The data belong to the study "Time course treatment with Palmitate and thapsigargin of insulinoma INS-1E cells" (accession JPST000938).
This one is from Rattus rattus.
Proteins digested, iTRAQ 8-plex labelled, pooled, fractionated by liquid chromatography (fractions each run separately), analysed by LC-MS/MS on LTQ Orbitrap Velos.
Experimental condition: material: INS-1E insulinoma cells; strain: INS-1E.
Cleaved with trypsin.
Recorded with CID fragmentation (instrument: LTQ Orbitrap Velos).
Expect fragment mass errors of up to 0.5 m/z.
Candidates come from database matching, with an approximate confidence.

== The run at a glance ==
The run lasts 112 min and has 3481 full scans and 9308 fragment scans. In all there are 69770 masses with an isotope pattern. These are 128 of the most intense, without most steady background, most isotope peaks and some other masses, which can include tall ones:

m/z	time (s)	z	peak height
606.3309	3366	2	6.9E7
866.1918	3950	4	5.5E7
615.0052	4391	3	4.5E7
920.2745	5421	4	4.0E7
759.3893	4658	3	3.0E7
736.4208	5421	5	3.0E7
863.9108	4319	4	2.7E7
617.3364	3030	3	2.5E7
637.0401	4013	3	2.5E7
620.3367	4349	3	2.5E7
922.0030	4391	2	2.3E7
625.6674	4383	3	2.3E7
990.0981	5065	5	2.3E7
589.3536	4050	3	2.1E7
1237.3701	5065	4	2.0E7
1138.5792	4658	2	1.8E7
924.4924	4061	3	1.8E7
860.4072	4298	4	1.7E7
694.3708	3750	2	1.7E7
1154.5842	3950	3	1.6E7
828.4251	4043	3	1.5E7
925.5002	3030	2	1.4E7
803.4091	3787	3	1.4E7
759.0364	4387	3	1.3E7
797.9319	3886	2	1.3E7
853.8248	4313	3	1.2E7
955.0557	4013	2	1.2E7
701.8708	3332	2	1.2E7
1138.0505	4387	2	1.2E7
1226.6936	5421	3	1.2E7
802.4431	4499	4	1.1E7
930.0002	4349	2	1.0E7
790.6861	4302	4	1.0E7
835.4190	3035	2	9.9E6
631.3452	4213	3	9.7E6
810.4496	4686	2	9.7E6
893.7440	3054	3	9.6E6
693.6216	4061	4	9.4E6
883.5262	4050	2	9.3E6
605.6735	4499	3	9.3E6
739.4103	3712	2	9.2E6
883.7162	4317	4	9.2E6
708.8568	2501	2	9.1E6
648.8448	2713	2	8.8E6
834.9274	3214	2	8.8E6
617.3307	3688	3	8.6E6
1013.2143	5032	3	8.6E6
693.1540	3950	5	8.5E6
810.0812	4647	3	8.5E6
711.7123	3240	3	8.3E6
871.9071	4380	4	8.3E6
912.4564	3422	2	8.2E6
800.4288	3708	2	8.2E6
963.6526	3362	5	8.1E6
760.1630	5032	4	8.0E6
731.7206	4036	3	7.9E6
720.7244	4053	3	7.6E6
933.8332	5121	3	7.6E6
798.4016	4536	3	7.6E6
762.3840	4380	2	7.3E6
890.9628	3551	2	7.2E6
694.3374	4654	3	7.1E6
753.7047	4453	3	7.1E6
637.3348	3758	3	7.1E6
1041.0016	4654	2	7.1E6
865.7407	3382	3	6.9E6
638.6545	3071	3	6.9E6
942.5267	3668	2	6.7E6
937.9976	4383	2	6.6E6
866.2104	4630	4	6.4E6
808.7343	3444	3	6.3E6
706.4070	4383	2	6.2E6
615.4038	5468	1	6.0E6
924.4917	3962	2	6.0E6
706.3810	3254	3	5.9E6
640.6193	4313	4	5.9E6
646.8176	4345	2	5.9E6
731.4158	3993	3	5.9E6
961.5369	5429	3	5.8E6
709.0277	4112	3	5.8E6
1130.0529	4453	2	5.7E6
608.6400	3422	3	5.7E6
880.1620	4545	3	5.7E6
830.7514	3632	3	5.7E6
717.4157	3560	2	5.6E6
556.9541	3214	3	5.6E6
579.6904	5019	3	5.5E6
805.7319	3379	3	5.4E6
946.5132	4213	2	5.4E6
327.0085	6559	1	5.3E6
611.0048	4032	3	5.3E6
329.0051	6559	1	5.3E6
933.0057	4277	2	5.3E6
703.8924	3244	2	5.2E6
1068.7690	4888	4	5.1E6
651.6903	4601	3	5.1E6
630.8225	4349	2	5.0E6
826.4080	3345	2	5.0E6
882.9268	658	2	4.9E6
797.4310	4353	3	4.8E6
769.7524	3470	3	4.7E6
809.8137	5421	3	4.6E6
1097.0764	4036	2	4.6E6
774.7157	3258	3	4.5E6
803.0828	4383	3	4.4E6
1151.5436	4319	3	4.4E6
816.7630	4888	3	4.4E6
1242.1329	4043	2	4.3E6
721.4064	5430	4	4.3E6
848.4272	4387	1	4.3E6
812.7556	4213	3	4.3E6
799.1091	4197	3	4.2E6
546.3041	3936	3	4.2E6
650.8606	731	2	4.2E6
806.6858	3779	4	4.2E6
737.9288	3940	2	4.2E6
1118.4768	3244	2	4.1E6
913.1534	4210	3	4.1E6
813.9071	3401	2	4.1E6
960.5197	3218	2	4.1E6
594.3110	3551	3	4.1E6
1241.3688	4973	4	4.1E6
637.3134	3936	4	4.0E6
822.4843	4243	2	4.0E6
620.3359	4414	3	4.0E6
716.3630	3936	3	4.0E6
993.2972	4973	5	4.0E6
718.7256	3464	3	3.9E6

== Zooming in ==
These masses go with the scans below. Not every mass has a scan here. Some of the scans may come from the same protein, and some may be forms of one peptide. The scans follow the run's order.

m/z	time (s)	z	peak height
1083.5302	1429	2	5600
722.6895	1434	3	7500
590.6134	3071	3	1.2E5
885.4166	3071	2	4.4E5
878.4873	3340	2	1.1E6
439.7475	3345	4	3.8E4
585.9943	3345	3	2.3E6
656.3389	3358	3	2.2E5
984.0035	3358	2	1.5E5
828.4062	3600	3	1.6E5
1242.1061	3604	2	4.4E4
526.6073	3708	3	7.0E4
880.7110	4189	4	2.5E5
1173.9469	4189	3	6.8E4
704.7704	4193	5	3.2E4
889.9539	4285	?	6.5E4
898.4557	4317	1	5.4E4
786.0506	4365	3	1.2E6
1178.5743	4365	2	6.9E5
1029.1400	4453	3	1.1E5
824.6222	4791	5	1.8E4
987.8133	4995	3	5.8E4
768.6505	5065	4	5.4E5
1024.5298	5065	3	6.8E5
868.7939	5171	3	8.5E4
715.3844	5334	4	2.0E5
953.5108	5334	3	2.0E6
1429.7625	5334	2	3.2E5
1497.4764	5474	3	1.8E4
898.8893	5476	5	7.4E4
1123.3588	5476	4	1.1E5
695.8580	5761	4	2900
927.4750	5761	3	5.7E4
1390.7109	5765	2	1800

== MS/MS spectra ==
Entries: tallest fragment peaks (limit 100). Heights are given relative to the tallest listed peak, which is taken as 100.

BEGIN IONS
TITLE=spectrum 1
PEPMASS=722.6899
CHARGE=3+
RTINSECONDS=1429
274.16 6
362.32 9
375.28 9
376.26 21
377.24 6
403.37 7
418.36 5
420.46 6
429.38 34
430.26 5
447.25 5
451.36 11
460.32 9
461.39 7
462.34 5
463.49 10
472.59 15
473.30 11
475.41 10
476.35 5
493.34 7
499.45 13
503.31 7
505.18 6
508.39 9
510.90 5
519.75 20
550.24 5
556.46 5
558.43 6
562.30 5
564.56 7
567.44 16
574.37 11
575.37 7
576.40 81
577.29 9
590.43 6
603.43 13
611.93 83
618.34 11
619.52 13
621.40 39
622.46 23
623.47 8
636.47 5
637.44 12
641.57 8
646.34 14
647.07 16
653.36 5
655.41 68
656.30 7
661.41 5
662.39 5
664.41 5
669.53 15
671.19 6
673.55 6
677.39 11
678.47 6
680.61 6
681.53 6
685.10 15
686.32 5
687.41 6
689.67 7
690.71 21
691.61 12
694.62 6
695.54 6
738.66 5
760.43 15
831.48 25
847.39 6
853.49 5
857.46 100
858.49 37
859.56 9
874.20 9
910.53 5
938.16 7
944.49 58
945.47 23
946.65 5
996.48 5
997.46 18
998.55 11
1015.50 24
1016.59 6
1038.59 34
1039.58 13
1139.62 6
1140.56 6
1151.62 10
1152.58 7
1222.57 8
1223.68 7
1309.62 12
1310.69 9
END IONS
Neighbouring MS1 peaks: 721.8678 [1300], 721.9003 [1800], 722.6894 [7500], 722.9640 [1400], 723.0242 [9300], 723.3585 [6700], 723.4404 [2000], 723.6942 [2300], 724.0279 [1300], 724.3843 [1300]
Putative IDs:
1) [+304.2054]-ASSSTDGQLASPGENGEVR [firm, 99%]
Source protein: Protein kinase C epsilon type (Prkce, P09216, Rattus norvegicus)
Peak assignments: 274.16 [y2]; 376.26 [b1]; 377.24 [b1 isotope]; 403.37 [y3]; 429.38 [y8^2+]; 460.32 [y4]; 499.45 [y10-18^2+]; 508.39 [y10^2+]; 567.44 [b9-18^2+]; 574.37 [y5]; 576.40 [b9^2+]; 611.93 [b10^2+]; 637.44 [b4]; 646.34 [b11-18^2+]; 655.41 [b11^2+]; 760.43 [y7]; 853.49 [b6]; 857.46 [y8]; 858.49 [y8 isotope]; 910.53 [b7]; 944.49 [y9]; 945.47 [y9 isotope]; 996.48 [b18^2+]; 997.46 [y10-18]; 998.55 [y10-18 isotope]; 1015.50 [y10]; 1016.59 [y10 isotope]; 1038.59 [b8]; 1039.58 [b8 isotope]; 1151.62 [b9]; 1152.58 [b9 isotope]; 1222.57 [b10]; 1223.68 [b10 isotope]; 1309.62 [b11]; 1310.69 [b11 isotope]

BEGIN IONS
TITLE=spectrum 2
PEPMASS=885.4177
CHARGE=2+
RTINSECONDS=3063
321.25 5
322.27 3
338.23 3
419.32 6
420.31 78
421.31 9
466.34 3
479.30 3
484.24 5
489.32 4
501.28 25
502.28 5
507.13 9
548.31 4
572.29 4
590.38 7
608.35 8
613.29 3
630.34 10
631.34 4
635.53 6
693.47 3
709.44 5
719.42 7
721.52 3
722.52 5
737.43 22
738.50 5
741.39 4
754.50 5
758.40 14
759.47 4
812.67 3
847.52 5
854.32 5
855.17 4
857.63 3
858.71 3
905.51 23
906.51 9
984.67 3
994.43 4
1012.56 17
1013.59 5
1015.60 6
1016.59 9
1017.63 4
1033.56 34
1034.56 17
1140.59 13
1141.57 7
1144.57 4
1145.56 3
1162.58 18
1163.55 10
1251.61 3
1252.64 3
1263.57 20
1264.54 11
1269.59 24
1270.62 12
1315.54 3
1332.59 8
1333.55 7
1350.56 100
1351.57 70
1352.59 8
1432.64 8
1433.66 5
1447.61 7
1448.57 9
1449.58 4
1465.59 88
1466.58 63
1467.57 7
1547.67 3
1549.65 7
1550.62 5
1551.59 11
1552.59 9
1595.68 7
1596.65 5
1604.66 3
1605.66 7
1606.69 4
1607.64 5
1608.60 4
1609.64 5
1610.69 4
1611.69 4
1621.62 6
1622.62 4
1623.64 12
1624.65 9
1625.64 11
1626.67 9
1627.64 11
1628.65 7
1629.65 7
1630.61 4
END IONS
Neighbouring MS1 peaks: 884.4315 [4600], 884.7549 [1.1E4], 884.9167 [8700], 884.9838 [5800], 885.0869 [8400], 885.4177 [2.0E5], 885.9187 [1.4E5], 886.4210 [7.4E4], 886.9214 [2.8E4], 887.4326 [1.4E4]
Putative IDs:
1) [+304.2054]-DSTEQFQEYYR [firm, 99%]
Source protein: WD repeat domain 47 (Wdr47, G3V9M3, Rattus norvegicus)
Peak assignments: 321.25 [y2-17]; 338.23 [y2]; 420.31 [b1]; 421.31 [b1 isotope]; 479.30 [a2]; 484.24 [y3-17]; 489.32 [b2-18]; 501.28 [y3]; 502.28 [y3 isotope]; 590.38 [b3-18]; 608.35 [b3]; 613.29 [y4-17]; 630.34 [y4]; 631.34 [y4 isotope]; 709.44 [a4]; 719.42 [b4-18]; 737.43 [b4]; 738.50 [b4 isotope]; 741.39 [y5-17]; 758.40 [y5]; 759.47 [y5 isotope]; 847.52 [b5-18]; 905.51 [y6]; 906.51 [y6 isotope]; 1012.56 [b6]; 1013.59 [b6 isotope]; 1015.60 [y7-18]; 1016.59 [y7-17]; 1017.63 [y7-17 isotope]; 1033.56 [y7]; 1034.56 [y7 isotope]; 1140.59 [b7]; 1141.57 [b7 isotope]; 1144.57 [y8-18]; 1162.58 [y8]; 1163.55 [y8 isotope]; 1251.61 [b8-18]; 1263.57 [y9]; 1264.54 [y9 isotope]; 1269.59 [b8]; 1270.62 [b8 isotope]; 1332.59 [y10-18]; 1350.56 [y10]; 1351.57 [y10 isotope]; 1432.64 [b9]; 1433.66 [b9 isotope]; 1595.68 [b10]; 1596.65 [b10 isotope]

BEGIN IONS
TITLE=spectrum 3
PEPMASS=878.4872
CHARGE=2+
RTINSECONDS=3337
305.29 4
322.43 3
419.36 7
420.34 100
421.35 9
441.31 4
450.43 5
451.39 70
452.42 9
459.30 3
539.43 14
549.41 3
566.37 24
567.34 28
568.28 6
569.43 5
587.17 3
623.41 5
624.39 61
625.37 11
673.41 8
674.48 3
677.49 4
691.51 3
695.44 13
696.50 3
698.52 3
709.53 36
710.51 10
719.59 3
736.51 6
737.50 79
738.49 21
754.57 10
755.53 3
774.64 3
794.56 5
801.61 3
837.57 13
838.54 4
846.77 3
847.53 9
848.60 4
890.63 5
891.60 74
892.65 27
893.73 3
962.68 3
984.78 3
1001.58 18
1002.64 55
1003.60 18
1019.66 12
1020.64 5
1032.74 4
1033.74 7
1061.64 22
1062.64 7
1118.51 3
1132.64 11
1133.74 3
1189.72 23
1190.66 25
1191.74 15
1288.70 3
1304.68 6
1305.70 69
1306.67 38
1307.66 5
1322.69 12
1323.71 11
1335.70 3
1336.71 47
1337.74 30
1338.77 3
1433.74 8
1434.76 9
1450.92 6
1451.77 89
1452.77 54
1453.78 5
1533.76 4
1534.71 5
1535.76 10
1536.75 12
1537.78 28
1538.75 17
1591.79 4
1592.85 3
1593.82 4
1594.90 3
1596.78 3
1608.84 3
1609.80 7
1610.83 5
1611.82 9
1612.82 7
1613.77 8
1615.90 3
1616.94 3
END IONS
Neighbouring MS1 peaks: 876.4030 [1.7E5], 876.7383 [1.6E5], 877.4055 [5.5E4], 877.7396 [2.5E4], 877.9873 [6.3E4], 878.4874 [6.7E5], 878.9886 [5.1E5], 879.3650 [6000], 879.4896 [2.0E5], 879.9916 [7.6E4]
Putative IDs:
1) [+304.2054]-DFGIQPVEDK[+304.2054] [firm, 99%]
Source protein: Ataxin 7-like 3B (Atxn7l3b, A0ABK0L834, Rattus norvegicus)
Peak assignments: 420.34 [b1]; 421.35 [b1 isotope]; 451.39 [y1]; 452.42 [y1 isotope]; 539.43 [a2]; 566.37 [y2]; 567.34 [b2]; 568.28 [b2 isotope]; 624.39 [b3]; 625.37 [b3 isotope]; 677.49 [y3-18]; 695.44 [y3]; 696.50 [y3 isotope]; 709.53 [a4]; 719.59 [b4-18]; 737.50 [b4]; 738.49 [b4 isotope]; 794.56 [y4]; 847.53 [b5-18]; 891.60 [y5]; 892.65 [y5 isotope]; 962.68 [b6]; 1001.58 [y6-18]; 1019.66 [y6]; 1020.64 [y6 isotope]; 1061.64 [b7]; 1062.64 [b7 isotope]; 1132.64 [y7]; 1133.74 [y7 isotope]; 1189.72 [y8]; 1190.66 [b8]; 1191.74 [b8 isotope]; 1288.70 [b9-17]; 1305.70 [b9]; 1306.67 [b9 isotope]; 1336.71 [y9]; 1337.74 [y9 isotope]

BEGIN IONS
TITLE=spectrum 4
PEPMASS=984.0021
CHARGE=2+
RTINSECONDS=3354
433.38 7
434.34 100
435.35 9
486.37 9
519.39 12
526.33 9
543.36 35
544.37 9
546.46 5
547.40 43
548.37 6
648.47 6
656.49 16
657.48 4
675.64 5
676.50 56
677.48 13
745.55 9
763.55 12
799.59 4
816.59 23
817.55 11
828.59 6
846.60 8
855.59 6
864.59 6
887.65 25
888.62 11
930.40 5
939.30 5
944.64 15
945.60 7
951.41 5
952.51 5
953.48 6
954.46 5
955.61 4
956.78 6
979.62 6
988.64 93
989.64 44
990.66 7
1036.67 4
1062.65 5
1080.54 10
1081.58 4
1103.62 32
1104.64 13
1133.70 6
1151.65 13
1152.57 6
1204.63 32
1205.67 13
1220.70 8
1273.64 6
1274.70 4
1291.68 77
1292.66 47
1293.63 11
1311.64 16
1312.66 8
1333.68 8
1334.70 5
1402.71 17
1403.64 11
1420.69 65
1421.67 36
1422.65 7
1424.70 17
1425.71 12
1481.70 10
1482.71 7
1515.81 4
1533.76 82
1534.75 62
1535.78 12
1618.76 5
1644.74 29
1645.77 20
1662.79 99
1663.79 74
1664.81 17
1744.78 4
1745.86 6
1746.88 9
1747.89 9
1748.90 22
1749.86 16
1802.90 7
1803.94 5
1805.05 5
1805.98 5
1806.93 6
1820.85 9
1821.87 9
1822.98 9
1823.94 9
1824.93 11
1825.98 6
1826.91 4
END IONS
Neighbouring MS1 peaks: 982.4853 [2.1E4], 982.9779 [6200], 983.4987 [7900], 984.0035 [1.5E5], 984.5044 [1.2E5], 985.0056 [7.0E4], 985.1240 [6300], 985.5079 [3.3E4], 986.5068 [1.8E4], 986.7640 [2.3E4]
Putative IDs:
1) [+304.2054]-EIESTDTAC[+57.0215]IGPTLR [firm, 99%]
Source protein: Exocyst complex component (Exoc6b, A0ABK0M2U2, Rattus norvegicus)
Peak assignments: 434.34 [b1]; 435.35 [b1 isotope]; 486.37 [y4]; 519.39 [a2]; 526.33 [y5-17]; 543.36 [y5]; 544.37 [y5 isotope]; 547.40 [b2]; 548.37 [b2 isotope]; 648.47 [a3]; 656.49 [y6]; 657.48 [y6 isotope]; 676.50 [b3]; 677.48 [b3 isotope]; 745.55 [b4-18]; 763.55 [b4]; 816.59 [y7]; 817.55 [y7 isotope]; 846.60 [b5-18]; 864.59 [b5]; 887.65 [y8]; 888.62 [y8 isotope]; 979.62 [b6]; 988.64 [y9]; 989.64 [y9 isotope]; 1062.65 [b7-18]; 1080.54 [b7]; 1081.58 [b7 isotope]; 1103.62 [y10]; 1104.64 [y10 isotope]; 1133.70 [b8-18]; 1151.65 [b8]; 1152.57 [b8 isotope]; 1204.63 [y11]; 1205.67 [y11 isotope]; 1273.64 [y12-18]; 1291.68 [y12]; 1292.66 [y12 isotope]; 1311.64 [b9]; 1312.66 [b9 isotope]; 1402.71 [y13-18]; 1403.64 [y13-18 isotope]; 1420.69 [y13]; 1421.67 [y13 isotope]; 1424.70 [b10]; 1425.71 [b10 isotope]; 1481.70 [b11]; 1482.71 [b11 isotope]; 1515.81 [y14-18]; 1533.76 [y14]; 1534.75 [y14 isotope]

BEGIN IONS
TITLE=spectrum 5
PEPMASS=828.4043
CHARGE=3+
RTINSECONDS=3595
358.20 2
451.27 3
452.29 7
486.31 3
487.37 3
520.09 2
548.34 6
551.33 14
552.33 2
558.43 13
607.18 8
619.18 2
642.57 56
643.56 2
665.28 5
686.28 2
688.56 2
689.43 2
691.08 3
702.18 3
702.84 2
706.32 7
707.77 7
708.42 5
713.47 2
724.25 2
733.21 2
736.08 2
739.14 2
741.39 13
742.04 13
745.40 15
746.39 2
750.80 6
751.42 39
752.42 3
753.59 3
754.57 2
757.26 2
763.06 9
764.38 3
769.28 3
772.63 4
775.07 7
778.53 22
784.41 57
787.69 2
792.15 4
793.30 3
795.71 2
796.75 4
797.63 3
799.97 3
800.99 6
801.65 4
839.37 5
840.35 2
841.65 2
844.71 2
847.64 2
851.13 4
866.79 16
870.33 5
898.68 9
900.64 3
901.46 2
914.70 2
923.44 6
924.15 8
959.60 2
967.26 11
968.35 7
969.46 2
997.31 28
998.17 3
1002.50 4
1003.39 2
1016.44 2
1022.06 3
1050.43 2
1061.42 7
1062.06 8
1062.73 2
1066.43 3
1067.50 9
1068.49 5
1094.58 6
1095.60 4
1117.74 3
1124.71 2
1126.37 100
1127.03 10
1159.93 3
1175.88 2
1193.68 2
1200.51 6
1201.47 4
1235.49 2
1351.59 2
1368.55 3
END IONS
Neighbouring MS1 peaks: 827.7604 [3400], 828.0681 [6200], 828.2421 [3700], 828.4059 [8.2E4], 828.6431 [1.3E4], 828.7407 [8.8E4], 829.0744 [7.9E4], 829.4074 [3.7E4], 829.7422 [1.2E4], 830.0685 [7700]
Putative IDs:
1) [+304.2054]-FVPPVDRPAPTYSNM[+15.9949]EEVD [firm, 99%]
Source protein: ubiquitinyl hydrolase 1 (Usp19, A0A0G2JVN4, Rattus norvegicus)
Peak assignments: 452.29 [b1]; 551.33 [b2]; 552.33 [b2 isotope]; 558.43 [b7^2+]; 607.18 [b8^2+]; 642.57 [b9^2+]; 691.08 [b10^2+]; 741.39 [b11^2+]; 745.40 [b4]; 746.39 [b4 isotope]; 763.06 [y13^2+]; 839.37 [y7]; 840.35 [y7 isotope]; 866.79 [b13^2+]; 959.60 [b6]; 967.26 [y17^2+]; 997.31 [b15^2+]; 1002.50 [y8]; 1003.39 [y8 isotope]; 1126.37 [b17^2+]; 1200.51 [y10]; 1201.47 [y10 isotope]; 1368.55 [y12]

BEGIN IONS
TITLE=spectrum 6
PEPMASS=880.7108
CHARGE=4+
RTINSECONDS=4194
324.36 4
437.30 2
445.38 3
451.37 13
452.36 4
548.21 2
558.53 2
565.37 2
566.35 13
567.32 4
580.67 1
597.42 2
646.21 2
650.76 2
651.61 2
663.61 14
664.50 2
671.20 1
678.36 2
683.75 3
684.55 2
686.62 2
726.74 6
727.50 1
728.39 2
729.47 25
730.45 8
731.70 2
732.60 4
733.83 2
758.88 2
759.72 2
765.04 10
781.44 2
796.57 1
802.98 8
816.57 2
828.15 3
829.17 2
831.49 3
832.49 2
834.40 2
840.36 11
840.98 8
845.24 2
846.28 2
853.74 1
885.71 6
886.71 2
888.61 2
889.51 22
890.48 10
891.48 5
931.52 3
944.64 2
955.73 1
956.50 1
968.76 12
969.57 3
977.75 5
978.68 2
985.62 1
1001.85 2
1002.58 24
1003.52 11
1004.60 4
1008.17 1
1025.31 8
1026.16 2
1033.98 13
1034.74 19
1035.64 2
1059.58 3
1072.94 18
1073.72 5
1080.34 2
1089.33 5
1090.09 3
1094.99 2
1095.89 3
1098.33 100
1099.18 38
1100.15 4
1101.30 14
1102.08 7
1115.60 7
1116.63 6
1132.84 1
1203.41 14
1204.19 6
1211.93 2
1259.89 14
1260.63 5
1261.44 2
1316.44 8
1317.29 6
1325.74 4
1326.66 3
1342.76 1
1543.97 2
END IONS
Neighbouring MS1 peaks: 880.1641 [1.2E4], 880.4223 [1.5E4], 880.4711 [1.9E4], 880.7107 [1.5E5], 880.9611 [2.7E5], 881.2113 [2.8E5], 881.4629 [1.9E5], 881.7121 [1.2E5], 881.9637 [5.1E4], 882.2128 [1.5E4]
Putative IDs:
1) [+304.2054]-QSPVDIDTGTAQHDPSLQPLLIC[+57.0215]YDK[+304.2054] [firm, 99%]
Source protein: Carbonic anhydrase 2 (Ca2, P27139, Rattus norvegicus)
Peak assignments: 445.38 [y4^2+]; 451.37 [y1]; 452.36 [y1 isotope]; 566.35 [y2]; 567.32 [y2 isotope]; 663.61 [y8^2+]; 729.47 [y3]; 730.45 [y3 isotope]; 831.49 [b5]; 885.71 [b14^2+]; 889.51 [y4]; 890.48 [y4 isotope]; 944.64 [b6]; 968.76 [b16-18^2+ or y23^3+]; 977.75 [b16^2+]; 1002.58 [y5]; 1003.52 [y5 isotope]; 1025.31 [b17-18^2+]; 1033.98 [b17^2+]; 1059.58 [b7]; 1098.33 [b18^2+]; 1115.60 [y6]; 1116.63 [y6 isotope]; 1203.41 [b20^2+]; 1259.89 [b21^2+]; 1316.44 [b22^2+]; 1325.74 [y8]; 1326.66 [y8 isotope]

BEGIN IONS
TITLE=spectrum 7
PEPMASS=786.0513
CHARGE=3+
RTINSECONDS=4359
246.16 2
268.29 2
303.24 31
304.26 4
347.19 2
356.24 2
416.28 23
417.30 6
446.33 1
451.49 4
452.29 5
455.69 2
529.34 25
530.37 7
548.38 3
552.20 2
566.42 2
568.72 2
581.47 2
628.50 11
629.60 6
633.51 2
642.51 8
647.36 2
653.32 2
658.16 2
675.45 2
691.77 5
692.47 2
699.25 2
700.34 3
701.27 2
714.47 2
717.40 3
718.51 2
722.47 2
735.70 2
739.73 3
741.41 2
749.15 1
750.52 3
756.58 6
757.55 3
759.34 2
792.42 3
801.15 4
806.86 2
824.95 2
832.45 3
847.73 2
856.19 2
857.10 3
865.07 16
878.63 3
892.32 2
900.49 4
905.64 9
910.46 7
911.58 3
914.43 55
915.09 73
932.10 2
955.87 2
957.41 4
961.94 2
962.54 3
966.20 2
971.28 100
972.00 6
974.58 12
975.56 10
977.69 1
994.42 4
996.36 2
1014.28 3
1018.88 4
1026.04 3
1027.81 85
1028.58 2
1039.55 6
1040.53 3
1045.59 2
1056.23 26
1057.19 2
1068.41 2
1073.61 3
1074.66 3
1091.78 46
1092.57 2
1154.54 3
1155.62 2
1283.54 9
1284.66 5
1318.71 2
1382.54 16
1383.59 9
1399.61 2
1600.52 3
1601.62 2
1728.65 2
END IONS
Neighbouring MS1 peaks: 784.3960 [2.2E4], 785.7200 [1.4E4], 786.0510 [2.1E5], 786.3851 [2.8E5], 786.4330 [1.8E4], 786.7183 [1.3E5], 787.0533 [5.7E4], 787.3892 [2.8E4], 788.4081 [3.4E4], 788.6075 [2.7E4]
Putative IDs:
1) [+304.2054]-M[+15.9949]NSQEEDEVW[+31.9898]QVIIGAR [good, 90%]
Source protein: Diablo IAP-binding mitochondrial protein (Diablol1, D4A7Z5, Rattus norvegicus)
Peak assignments: 246.16 [y2]; 303.24 [y3]; 416.28 [y4]; 417.30 [y4 isotope]; 452.29 [b1]; 529.34 [y5]; 530.37 [y5 isotope]; 548.38 [b2-18]; 566.42 [b2]; 628.50 [y6]; 629.60 [y6 isotope]; 642.51 [b8^2+]; 653.32 [b3]; 691.77 [b9^2+]; 756.58 [y7]; 757.55 [y7 isotope]; 865.07 [b11^2+]; 905.64 [b12-18^2+]; 910.46 [b5]; 911.58 [b5 isotope]; 914.43 [b12^2+]; 971.28 [b13^2+]; 974.58 [y8]; 1027.81 [b14^2+]; 1039.55 [b6]; 1040.53 [b6 isotope]; 1056.23 [b15^2+]; 1073.61 [y9]; 1091.78 [b16^2+]; 1154.54 [b7]; 1155.62 [b7 isotope]; 1283.54 [b8]; 1284.66 [b8 isotope]; 1382.54 [b9]; 1383.59 [b9 isotope]

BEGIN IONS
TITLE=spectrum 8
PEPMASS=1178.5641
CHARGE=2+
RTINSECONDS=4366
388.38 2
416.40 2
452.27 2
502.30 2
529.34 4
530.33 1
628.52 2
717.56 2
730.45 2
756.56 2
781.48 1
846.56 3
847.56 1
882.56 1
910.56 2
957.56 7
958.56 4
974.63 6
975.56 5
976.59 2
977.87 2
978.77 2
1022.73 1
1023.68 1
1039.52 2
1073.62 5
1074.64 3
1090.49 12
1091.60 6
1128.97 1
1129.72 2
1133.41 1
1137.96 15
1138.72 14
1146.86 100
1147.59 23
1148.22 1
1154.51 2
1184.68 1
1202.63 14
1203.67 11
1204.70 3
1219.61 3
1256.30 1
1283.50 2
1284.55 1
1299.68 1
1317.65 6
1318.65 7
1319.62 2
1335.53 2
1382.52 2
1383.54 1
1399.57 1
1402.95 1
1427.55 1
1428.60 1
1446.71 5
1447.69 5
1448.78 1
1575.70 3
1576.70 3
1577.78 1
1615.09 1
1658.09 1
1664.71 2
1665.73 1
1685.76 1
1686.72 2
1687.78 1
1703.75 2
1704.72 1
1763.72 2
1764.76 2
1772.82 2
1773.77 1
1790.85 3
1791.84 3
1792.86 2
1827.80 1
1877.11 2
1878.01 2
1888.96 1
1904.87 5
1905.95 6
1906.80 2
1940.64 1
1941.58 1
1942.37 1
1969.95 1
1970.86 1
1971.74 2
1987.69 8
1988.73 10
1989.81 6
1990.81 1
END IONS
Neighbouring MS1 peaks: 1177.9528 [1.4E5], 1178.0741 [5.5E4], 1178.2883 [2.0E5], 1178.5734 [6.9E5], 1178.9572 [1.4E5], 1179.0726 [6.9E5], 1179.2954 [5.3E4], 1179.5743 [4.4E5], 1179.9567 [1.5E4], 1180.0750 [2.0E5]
Same neutral mass as scan 7, at another charge and at about the same time. Recurring here: scan 7's b6, b8, b9, y4, y5, y8 and y9.
Putative IDs:
1) [+304.2054]-M[+15.9949]NSQEEDEVW[+31.9898]QVIIGAR [good, 90%]
Source protein: Diablo IAP-binding mitochondrial protein (Diablol1, D4A7Z5, Rattus norvegicus)
Peak assignments: 416.40 [y4]; 529.34 [y5]; 530.33 [y5 isotope]; 957.56 [y8-17]; 958.56 [y8-17 isotope]; 974.63 [y8]; 1039.52 [b6]; 1073.62 [y9]; 1074.64 [y9 isotope]; 1202.63 [y10]; 1203.67 [y10 isotope]; 1283.50 [b8]; 1284.55 [b8 isotope]; 1317.65 [y11]; 1382.52 [b9]; 1383.54 [b9 isotope]; 1446.71 [y12]; 1447.69 [y12 isotope]; 1575.70 [y13]; 1576.70 [y13 isotope]; 1686.72 [y14-17]; 1687.78 [y14-17 isotope]; 1790.85 [y15]; 1791.84 [y15 isotope]; 1904.87 [y16]; 1905.95 [y16 isotope]

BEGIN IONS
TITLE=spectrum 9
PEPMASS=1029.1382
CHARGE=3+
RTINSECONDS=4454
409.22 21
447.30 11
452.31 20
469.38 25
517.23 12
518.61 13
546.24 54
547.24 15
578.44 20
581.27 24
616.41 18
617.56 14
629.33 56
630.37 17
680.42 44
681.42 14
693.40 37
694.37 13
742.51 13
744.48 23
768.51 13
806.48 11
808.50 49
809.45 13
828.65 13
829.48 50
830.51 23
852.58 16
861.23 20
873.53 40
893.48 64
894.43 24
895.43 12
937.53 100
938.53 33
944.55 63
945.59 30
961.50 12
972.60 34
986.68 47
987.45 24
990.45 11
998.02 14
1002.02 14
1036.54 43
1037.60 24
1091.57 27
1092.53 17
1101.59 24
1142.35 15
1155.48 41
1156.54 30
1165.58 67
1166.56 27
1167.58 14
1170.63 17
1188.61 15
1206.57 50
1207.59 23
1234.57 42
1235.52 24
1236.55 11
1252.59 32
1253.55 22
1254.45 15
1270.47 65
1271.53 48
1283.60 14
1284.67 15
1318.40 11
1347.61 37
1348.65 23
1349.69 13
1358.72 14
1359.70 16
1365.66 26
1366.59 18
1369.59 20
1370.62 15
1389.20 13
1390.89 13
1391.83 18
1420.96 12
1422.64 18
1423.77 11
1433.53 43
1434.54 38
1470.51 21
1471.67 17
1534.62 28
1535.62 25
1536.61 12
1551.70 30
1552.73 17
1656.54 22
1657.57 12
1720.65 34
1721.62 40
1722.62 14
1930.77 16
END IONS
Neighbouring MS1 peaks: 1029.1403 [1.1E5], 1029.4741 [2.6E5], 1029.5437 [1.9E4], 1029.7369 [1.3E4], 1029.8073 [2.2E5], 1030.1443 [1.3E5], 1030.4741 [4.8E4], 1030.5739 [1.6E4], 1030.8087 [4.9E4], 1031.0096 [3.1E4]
Putative IDs:
1) [+304.2054]-M[+15.9949]EVQEVESLGETYDFDSIM[+15.9949]HYAR [firm, 99%]
Source protein: Metalloendopeptidase (Bmp1, F1M798, Rattus norvegicus)
Peak assignments: 409.22 [y3]; 447.30 [y7^2+]; 452.31 [b1]; 546.24 [y4]; 547.24 [y4 isotope]; 578.44 [y9^2+]; 581.27 [b2]; 680.42 [b3]; 681.42 [b3 isotope]; 693.40 [y5]; 694.37 [y5 isotope]; 806.48 [y6]; 808.50 [b4]; 809.45 [b4 isotope]; 861.23 [y14^2+]; 893.48 [y7]; 894.43 [y7 isotope]; 937.53 [b5]; 938.53 [b5 isotope]; 990.45 [y8-18]; 1036.54 [b6]; 1037.60 [b6 isotope]; 1155.48 [y9]; 1156.54 [y9 isotope]; 1165.58 [b7]; 1166.56 [b7 isotope]; 1234.57 [b8-18]; 1235.52 [b8-18 isotope]; 1252.59 [b8]; 1253.55 [b8 isotope]; 1270.47 [y10]; 1271.53 [y10 isotope]; 1347.61 [b9-18]; 1348.65 [b9-18 isotope]; 1365.66 [b9]; 1366.59 [b9 isotope]; 1420.96 [b21^2+]; 1422.64 [b10]; 1423.77 [b10 isotope]; 1433.53 [y11]; 1434.54 [y11 isotope]; 1534.62 [y12]; 1535.62 [y12 isotope]; 1551.70 [b11]; 1552.73 [b11 isotope]; 1720.65 [y14]; 1721.62 [y14 isotope]; 1930.77 [b14]

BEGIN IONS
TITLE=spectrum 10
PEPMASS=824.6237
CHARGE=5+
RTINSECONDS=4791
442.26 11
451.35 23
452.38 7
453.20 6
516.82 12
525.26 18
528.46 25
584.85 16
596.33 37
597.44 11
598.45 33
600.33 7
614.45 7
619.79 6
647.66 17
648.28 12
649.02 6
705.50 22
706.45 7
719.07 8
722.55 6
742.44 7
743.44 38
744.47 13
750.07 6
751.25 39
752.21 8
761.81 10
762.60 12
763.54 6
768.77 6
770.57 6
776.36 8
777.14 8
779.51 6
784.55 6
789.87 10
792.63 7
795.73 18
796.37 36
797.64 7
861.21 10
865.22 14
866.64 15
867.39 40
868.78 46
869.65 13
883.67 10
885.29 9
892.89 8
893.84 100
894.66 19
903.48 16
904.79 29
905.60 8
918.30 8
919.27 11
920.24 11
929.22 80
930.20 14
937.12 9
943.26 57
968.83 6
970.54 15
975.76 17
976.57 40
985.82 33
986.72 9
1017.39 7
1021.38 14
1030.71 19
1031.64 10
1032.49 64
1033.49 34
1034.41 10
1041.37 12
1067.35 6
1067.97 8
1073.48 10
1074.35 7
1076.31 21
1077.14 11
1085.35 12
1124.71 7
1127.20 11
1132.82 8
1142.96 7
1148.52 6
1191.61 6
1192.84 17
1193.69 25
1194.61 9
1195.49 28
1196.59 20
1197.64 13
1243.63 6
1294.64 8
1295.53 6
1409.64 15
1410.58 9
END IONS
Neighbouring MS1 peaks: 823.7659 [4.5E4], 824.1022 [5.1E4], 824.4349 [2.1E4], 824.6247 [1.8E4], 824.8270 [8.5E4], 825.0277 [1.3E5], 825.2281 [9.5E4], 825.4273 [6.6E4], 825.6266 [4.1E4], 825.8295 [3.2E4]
Putative IDs:
1) [+304.2054]-GYAFC[+57.0215]EYVDINVTDQAIAGLNGM[+15.9949]QLGDK[+304.2054]K[+304.2054] [good, 90%]
Source protein: Splicing factor U2AF subunit (U2af2, F2Z3T9, Rattus norvegicus)
Peak assignments: 451.35 [y1]; 452.38 [y1 isotope]; 525.26 [b2]; 528.46 [y4^2+]; 584.85 [y5^2+]; 596.33 [b3]; 597.44 [b3 isotope]; 598.45 [b7^2+]; 649.02 [y6^2+]; 722.55 [y7^2+]; 743.44 [b4]; 744.47 [b4 isotope]; 866.64 [y2-17 or y19^3+]; 883.67 [y2]; 903.48 [b5]; 976.57 [b14^2+]; 1032.49 [b6]; 1033.49 [b6 isotope]; 1132.82 [b17^2+]; 1192.84 [y17^2+]; 1195.49 [b7]; 1294.64 [b8]; 1295.53 [b8 isotope]; 1409.64 [b9]; 1410.58 [b9 isotope]

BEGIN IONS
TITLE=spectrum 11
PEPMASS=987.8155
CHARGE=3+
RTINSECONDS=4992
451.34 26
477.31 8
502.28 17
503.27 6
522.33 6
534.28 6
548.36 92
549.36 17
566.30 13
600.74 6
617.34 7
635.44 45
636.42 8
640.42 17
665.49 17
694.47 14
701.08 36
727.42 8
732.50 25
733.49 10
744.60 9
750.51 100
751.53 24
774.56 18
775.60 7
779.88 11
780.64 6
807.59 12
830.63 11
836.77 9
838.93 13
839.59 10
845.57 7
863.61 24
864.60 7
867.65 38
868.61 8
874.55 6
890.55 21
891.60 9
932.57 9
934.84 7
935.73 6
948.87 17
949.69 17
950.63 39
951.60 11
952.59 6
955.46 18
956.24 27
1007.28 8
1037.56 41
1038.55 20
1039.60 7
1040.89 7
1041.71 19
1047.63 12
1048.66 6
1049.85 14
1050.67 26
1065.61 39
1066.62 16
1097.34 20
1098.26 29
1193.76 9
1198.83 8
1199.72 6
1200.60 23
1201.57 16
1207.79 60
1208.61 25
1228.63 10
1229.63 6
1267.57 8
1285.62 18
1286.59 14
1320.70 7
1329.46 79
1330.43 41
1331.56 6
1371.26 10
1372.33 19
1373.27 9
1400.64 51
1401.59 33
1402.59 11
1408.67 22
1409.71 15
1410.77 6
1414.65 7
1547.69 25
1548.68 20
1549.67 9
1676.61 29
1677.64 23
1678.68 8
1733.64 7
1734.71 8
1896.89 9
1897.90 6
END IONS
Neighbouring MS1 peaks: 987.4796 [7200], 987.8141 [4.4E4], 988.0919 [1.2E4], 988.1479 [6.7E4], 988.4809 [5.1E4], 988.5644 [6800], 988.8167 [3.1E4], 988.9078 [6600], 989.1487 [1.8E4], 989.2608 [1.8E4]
Putative IDs:
1) [+304.2054]-TAYSYFYEAFEGYDSIDSPK[+304.2054] [firm, 99%]
Source protein: 26S proteasome non-ATPase regulatory subunit 11 (Psmd11, F1LMZ8, Rattus norvegicus)
Peak assignments: 451.34 [y1]; 477.31 [b2]; 548.36 [y2]; 549.36 [y2 isotope]; 617.34 [y3-18]; 635.44 [y3]; 636.42 [y3 isotope]; 640.42 [b3]; 665.49 [b8^2+]; 701.08 [b9^2+]; 727.42 [b4]; 750.51 [y4]; 751.53 [y4 isotope]; 774.56 [b10^2+]; 838.93 [b11^2+]; 845.57 [y5-18]; 863.61 [y5]; 864.60 [y5 isotope]; 867.65 [b12^2+]; 890.55 [b5]; 891.60 [b5 isotope]; 932.57 [y6-18]; 948.87 [b13^2+]; 950.63 [y6]; 951.60 [y6 isotope]; 1037.56 [b6]; 1038.55 [b6 isotope]; 1040.89 [b15-18^2+]; 1047.63 [y7-18]; 1049.85 [b15^2+]; 1065.61 [y7]; 1066.62 [y7 isotope]; 1200.60 [b7]; 1201.57 [b7 isotope]; 1207.79 [b18^2+]; 1228.63 [y8]; 1229.63 [y8 isotope]; 1285.62 [y9]; 1286.59 [y9 isotope]; 1400.64 [b9]; 1401.59 [b9 isotope]; 1414.65 [y10]; 1547.69 [b10]; 1548.68 [b10 isotope]; 1896.89 [b13]; 1897.90 [b13 isotope]

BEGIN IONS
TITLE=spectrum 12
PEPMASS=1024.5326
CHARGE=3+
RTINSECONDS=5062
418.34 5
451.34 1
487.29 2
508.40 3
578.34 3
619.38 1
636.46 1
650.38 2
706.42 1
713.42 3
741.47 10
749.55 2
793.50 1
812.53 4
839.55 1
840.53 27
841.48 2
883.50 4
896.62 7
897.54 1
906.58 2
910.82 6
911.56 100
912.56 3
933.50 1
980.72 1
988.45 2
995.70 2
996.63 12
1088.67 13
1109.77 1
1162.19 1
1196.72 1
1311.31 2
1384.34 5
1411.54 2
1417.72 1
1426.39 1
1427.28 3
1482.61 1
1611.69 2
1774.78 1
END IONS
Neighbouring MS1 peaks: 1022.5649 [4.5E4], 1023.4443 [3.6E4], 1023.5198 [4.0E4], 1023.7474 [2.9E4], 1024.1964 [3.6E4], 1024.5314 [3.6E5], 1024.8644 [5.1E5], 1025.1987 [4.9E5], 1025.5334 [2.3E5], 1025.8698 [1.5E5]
Putative IDs:
1) [+304.2054]-M[+15.9949]VLELGEDGFAEYTSNVFLQGK[+304.2054] [good, 90%]
Source protein: Mitochondrial genome maintenance exonuclease 1 (Mgme1, A6K748, Rattus norvegicus)
Peak assignments: 451.34 [y1]; 508.40 [y2]; 741.47 [b11^2+]; 749.55 [y4]; 793.50 [b4]; 896.62 [y5]; 897.54 [y5 isotope]; 906.58 [b5]; 995.70 [y6]; 1088.67 [b17^2+]; 1196.72 [y8]

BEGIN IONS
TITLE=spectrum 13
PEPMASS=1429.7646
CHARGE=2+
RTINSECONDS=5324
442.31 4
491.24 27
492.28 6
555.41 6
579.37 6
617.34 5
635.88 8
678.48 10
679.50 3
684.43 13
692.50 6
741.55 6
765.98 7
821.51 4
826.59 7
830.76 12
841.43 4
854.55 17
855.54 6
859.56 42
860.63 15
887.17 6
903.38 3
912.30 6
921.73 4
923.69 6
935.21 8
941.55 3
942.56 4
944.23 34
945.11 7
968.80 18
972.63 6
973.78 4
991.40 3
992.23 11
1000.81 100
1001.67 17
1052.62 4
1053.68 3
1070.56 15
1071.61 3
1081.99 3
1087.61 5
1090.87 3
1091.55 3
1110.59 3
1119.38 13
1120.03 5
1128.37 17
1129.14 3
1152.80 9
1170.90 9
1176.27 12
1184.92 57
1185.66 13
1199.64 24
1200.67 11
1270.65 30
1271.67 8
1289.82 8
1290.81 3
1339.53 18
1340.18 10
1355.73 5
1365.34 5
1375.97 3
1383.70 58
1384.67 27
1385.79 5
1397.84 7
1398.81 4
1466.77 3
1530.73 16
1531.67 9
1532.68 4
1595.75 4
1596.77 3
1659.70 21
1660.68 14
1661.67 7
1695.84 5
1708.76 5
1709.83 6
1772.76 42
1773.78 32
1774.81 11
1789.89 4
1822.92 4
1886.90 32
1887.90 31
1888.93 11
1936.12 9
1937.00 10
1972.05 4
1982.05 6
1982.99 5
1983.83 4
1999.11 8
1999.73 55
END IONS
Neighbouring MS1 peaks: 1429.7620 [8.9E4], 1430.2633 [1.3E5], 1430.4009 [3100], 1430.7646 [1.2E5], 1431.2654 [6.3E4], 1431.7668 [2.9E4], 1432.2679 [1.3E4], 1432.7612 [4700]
Putative IDs:
1) [+304.2054]-HLEGLSEEAIM[+15.9949]ELNLPTGIPIVY [firm, 99%]
Source protein: Phosphoglycerate mutase 1 (Pgam1, P25113, Rattus norvegicus)
Peak assignments: 442.31 [b1]; 491.24 [y4]; 492.28 [y4 isotope]; 555.41 [b2]; 684.43 [b3]; 741.55 [b4]; 826.59 [a5]; 841.43 [y8-18]; 854.55 [b5]; 855.54 [b5 isotope]; 859.56 [y8]; 860.63 [y8 isotope]; 941.55 [b6]; 944.23 [b14^2+]; 972.63 [y9]; 973.78 [y9 isotope]; 1000.81 [b15^2+]; 1052.62 [b7-18]; 1070.56 [b7]; 1071.61 [b7 isotope]; 1128.37 [b18^2+]; 1184.92 [b19^2+]; 1199.64 [y11 or b8]; 1270.65 [b9]; 1271.67 [b9 isotope]; 1289.82 [b21^2+]; 1339.53 [b22^2+]; 1355.73 [a10]; 1383.70 [b10]; 1384.67 [b10 isotope]; 1530.73 [b11]; 1531.67 [b11 isotope]; 1659.70 [b12 or y15]; 1772.76 [b13]; 1773.78 [b13 isotope]; 1886.90 [b14]; 1887.90 [b14 isotope]; 1972.05 [a15]; 1982.05 [b15-18]; 1999.73 [b15]

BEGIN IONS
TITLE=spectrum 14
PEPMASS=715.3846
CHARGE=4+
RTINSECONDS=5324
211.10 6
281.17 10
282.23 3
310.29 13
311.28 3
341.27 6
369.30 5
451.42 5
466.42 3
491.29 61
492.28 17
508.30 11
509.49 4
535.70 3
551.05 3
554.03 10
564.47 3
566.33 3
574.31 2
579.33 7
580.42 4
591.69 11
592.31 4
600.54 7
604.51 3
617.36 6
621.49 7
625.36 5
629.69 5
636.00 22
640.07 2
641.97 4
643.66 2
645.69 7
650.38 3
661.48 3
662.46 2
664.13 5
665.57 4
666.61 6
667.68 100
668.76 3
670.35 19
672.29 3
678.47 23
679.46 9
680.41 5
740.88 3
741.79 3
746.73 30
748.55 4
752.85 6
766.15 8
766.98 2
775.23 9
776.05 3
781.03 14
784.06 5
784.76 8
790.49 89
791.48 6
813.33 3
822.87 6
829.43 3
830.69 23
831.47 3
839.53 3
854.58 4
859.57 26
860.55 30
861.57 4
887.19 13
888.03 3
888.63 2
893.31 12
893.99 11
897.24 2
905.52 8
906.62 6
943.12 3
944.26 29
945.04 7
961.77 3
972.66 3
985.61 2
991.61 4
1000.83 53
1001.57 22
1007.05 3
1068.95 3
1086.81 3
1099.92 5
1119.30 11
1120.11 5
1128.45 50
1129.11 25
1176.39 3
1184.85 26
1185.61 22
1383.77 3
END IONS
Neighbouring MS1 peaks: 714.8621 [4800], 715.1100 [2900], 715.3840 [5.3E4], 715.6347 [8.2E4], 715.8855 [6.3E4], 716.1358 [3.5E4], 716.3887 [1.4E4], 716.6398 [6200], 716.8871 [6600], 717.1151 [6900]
Same neutral mass as scan 13, in a different charge state and at about the same time. Recurring here: scan 13's b10, b14^2+, b15^2+, b18^2+, b19^2+, y4, y8 and y9.
Putative IDs:
1) [+304.2054]-HLEGLSEEAIM[+15.9949]ELNLPTGIPIVY [firm, 99%]
Source protein: Phosphoglycerate mutase 1 (Pgam1, P25113, Rattus norvegicus)
Peak assignments: 281.17 [y2]; 491.29 [y4]; 492.28 [y4 isotope]; 604.51 [y5]; 636.00 [b9^2+]; 661.48 [y6]; 766.15 [b11^2+]; 830.69 [b12^2+]; 854.58 [b5]; 859.57 [y8]; 887.19 [b13^2+]; 944.26 [b14^2+]; 972.66 [y9]; 1000.83 [b15^2+]; 1119.30 [b18-18^2+]; 1128.45 [b18^2+]; 1184.85 [b19^2+]; 1383.77 [b10]

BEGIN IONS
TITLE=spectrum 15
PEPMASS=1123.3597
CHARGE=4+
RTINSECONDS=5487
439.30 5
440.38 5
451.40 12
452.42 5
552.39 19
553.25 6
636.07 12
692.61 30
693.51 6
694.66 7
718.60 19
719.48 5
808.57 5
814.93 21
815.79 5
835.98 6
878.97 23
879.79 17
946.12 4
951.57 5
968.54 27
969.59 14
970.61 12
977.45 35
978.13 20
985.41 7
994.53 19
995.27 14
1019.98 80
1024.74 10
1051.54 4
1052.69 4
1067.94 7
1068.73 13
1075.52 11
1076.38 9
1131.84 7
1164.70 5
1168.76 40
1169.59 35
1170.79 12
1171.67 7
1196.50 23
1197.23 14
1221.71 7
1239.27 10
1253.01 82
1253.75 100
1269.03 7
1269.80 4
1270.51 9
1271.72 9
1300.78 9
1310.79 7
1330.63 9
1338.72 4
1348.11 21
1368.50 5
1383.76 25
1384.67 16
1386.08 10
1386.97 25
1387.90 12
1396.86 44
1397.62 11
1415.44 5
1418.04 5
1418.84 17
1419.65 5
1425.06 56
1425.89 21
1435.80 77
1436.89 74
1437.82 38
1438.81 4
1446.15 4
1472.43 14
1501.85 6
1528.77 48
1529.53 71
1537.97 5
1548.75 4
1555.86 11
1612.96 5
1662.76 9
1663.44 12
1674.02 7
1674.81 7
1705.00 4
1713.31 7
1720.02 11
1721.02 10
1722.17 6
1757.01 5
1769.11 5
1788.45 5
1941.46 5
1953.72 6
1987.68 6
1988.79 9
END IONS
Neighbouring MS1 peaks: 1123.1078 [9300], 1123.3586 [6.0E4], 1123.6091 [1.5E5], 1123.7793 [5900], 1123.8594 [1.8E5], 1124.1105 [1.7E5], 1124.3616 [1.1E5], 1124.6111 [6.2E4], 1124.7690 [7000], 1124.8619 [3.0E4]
Putative IDs:
1) [+304.2054]-YAVRDDM[+15.9949]VLPFEPVPVLEIPGIGNLPAVTVC[+57.0215]DELK[+304.2054] [firm, 99%]
Source protein: Leucine--tRNA ligase, cytoplasmic (Lars1, Q5PPJ6, Rattus norvegicus)
Peak assignments: 440.38 [a1]; 451.40 [y1]; 636.07 [b8^2+]; 692.61 [b9^2+]; 718.60 [y10^2+]; 808.57 [y4]; 878.97 [b12^2+]; 951.57 [y5-17]; 968.54 [y5]; 969.59 [y5 isotope]; 977.45 [b14^2+]; 1024.74 [b6]; 1131.84 [b17^2+]; 1168.76 [y7]; 1169.59 [y7 isotope]; 1196.50 [b18^2+]; 1253.01 [b19^2+]; 1338.72 [y9]; 1383.76 [b9]; 1384.67 [b9 isotope]; 1418.84 [y10-17]; 1419.65 [y10-17 isotope]; 1435.80 [y10]; 1436.89 [y10 isotope]; 1528.77 [b25^2+]; 1548.75 [y11]; 1662.76 [y12]; 1720.02 [y13]; 1721.02 [y13 isotope]; 1757.01 [b12]

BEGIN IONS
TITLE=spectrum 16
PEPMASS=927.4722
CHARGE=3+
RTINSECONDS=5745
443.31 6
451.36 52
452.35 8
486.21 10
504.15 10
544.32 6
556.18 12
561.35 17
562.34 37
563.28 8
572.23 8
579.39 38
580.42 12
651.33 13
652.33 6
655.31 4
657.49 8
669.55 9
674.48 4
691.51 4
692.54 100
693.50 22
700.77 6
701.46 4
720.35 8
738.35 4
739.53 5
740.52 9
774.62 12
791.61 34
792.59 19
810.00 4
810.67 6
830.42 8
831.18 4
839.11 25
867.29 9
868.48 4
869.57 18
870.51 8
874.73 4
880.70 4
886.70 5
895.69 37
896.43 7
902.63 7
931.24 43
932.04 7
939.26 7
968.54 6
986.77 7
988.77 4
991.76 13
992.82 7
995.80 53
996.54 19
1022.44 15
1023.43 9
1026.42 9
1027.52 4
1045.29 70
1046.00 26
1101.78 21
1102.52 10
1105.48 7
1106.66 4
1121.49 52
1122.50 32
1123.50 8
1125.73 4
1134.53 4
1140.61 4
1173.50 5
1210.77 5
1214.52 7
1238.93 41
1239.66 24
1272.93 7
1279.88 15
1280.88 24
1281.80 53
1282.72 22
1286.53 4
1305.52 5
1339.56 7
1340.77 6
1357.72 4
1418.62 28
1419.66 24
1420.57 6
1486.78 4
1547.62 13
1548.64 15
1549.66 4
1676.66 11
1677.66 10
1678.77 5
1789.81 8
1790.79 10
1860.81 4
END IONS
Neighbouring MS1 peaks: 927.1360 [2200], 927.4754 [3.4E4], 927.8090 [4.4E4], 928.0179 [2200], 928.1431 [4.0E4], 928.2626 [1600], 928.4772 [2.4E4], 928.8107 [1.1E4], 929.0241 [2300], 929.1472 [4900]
Putative IDs:
1) [+42.0106]-AC[+57.0215]TEFSFHVPSLEELAEVLQK[+304.2054] [firm, 99%]
Source protein: Ester hydrolase C11orf54 homolog (Q5U2Q3, Rattus norvegicus)
Peak assignments: 451.36 [y1]; 452.35 [y1 isotope]; 486.21 [b4-18]; 504.15 [b4]; 561.35 [y2-18 or b9^2+]; 562.34 [y2-17]; 563.28 [y2-17 isotope]; 579.39 [y2]; 580.42 [y2 isotope]; 651.33 [b5]; 652.33 [b5 isotope]; 674.48 [y3-18]; 692.54 [y3]; 693.50 [y3 isotope]; 720.35 [b6-18]; 738.35 [b6]; 774.62 [b13^2+ or y4-17]; 791.61 [y4]; 792.59 [y4 isotope]; 839.11 [b14^2+]; 867.29 [b7-18]; 868.48 [b7-18 isotope]; 895.69 [b15^2+]; 902.63 [y5-18]; 931.24 [b16^2+]; 991.76 [y6]; 992.82 [y6 isotope]; 995.80 [b17^2+]; 1022.44 [b8]; 1023.43 [b8 isotope]; 1045.29 [b18^2+]; 1101.78 [b19^2+]; 1121.49 [b9]; 1122.50 [b9 isotope]; 1305.52 [b11]; 1418.62 [b12]; 1419.66 [b12 isotope]; 1547.62 [b13]; 1548.64 [b13 isotope]; 1676.66 [b14]; 1677.66 [b14 isotope]; 1789.81 [b15]; 1790.79 [b15 isotope]; 1860.81 [b16]

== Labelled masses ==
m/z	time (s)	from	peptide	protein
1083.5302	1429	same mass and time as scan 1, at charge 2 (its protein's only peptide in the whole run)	[+304.2054]-ASSSTDGQLASPGENGEVR	Prkce (rests on one peptide)
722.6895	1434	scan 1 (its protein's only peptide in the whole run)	[+304.2054]-ASSSTDGQLASPGENGEVR	Prkce (rests on one peptide)
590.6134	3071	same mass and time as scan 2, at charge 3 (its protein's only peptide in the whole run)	[+304.2054]-DSTEQFQEYYR	Wdr47 (rests on one peptide)
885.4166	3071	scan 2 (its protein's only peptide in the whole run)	[+304.2054]-DSTEQFQEYYR	Wdr47 (rests on one peptide)
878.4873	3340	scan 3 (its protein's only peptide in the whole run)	[+304.2054]-DFGIQPVEDK[+304.2054]	Atxn7l3b (rests on one peptide)
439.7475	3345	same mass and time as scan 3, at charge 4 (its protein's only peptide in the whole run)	[+304.2054]-DFGIQPVEDK[+304.2054]	Atxn7l3b (rests on one peptide)
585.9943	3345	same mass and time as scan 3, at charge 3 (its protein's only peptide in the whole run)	[+304.2054]-DFGIQPVEDK[+304.2054]	Atxn7l3b (rests on one peptide)
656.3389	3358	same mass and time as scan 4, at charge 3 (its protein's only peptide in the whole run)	[+304.2054]-EIESTDTAC[+57.0215]IGPTLR	Exoc6b (rests on one peptide)
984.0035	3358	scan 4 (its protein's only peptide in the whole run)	[+304.2054]-EIESTDTAC[+57.0215]IGPTLR	Exoc6b (rests on one peptide)
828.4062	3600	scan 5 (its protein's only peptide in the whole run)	[+304.2054]-FVPPVDRPAPTYSNM[+15.9949]EEVD	Usp19 (rests on one peptide)
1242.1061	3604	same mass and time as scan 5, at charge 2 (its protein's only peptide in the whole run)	[+304.2054]-FVPPVDRPAPTYSNM[+15.9949]EEVD	Usp19 (rests on one peptide)
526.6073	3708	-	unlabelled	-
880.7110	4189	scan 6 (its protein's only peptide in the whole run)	[+304.2054]-QSPVDIDTGTAQHDPSLQPLLIC[+57.0215]YDK[+304.2054]	Ca2 (rests on one peptide)
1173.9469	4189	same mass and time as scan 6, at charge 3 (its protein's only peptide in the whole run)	[+304.2054]-QSPVDIDTGTAQHDPSLQPLLIC[+57.0215]YDK[+304.2054]	Ca2 (rests on one peptide)
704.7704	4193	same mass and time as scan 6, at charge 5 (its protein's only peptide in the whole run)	[+304.2054]-QSPVDIDTGTAQHDPSLQPLLIC[+57.0215]YDK[+304.2054]	Ca2 (rests on one peptide)
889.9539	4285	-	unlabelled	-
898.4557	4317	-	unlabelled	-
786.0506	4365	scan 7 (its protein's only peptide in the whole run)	[+304.2054]-M[+15.9949]NSQEEDEVW[+31.9898]QVIIGAR	Diablol1 (rests on one peptide)
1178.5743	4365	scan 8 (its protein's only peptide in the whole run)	[+304.2054]-M[+15.9949]NSQEEDEVW[+31.9898]QVIIGAR	Diablol1 (rests on one peptide)
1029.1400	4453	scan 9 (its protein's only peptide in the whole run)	[+304.2054]-M[+15.9949]EVQEVESLGETYDFDSIM[+15.9949]HYAR	Bmp1 (rests on one peptide)
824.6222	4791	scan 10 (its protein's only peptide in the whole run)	[+304.2054]-GYAFC[+57.0215]EYVDINVTDQAIAGLNGM[+15.9949]QLGDK[+304.2054]K[+304.2054]	U2af2 (rests on one peptide)
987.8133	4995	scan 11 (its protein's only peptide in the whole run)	[+304.2054]-TAYSYFYEAFEGYDSIDSPK[+304.2054]	Psmd11 (rests on one peptide)
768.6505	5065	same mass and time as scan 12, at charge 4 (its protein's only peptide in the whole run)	[+304.2054]-M[+15.9949]VLELGEDGFAEYTSNVFLQGK[+304.2054]	Mgme1 (rests on one peptide)
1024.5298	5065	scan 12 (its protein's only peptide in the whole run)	[+304.2054]-M[+15.9949]VLELGEDGFAEYTSNVFLQGK[+304.2054]	Mgme1 (rests on one peptide)
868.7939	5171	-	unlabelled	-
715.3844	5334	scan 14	[+304.2054]-HLEGLSEEAIM[+15.9949]ELNLPTGIPIVY	Pgam1
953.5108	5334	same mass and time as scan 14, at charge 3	[+304.2054]-HLEGLSEEAIM[+15.9949]ELNLPTGIPIVY	Pgam1
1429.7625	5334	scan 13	[+304.2054]-HLEGLSEEAIM[+15.9949]ELNLPTGIPIVY	Pgam1
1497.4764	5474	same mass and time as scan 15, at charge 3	[+304.2054]-YAVRDDM[+15.9949]VLPFEPVPVLEIPGIGNLPAVTVC[+57.0215]DELK[+304.2054]	Lars1
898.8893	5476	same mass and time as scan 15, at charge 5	[+304.2054]-YAVRDDM[+15.9949]VLPFEPVPVLEIPGIGNLPAVTVC[+57.0215]DELK[+304.2054]	Lars1
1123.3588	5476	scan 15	[+304.2054]-YAVRDDM[+15.9949]VLPFEPVPVLEIPGIGNLPAVTVC[+57.0215]DELK[+304.2054]	Lars1
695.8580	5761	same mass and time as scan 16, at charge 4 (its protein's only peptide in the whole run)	[+42.0106]-AC[+57.0215]TEFSFHVPSLEELAEVLQK[+304.2054]	Ester hydrolase C11orf54 homolog (Q5U2Q3) (rests on one peptide)
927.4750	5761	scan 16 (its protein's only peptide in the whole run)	[+42.0106]-AC[+57.0215]TEFSFHVPSLEELAEVLQK[+304.2054]	Ester hydrolase C11orf54 homolog (Q5U2Q3) (rests on one peptide)
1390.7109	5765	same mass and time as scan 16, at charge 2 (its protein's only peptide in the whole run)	[+42.0106]-AC[+57.0215]TEFSFHVPSLEELAEVLQK[+304.2054]	Ester hydrolase C11orf54 homolog (Q5U2Q3) (rests on one peptide)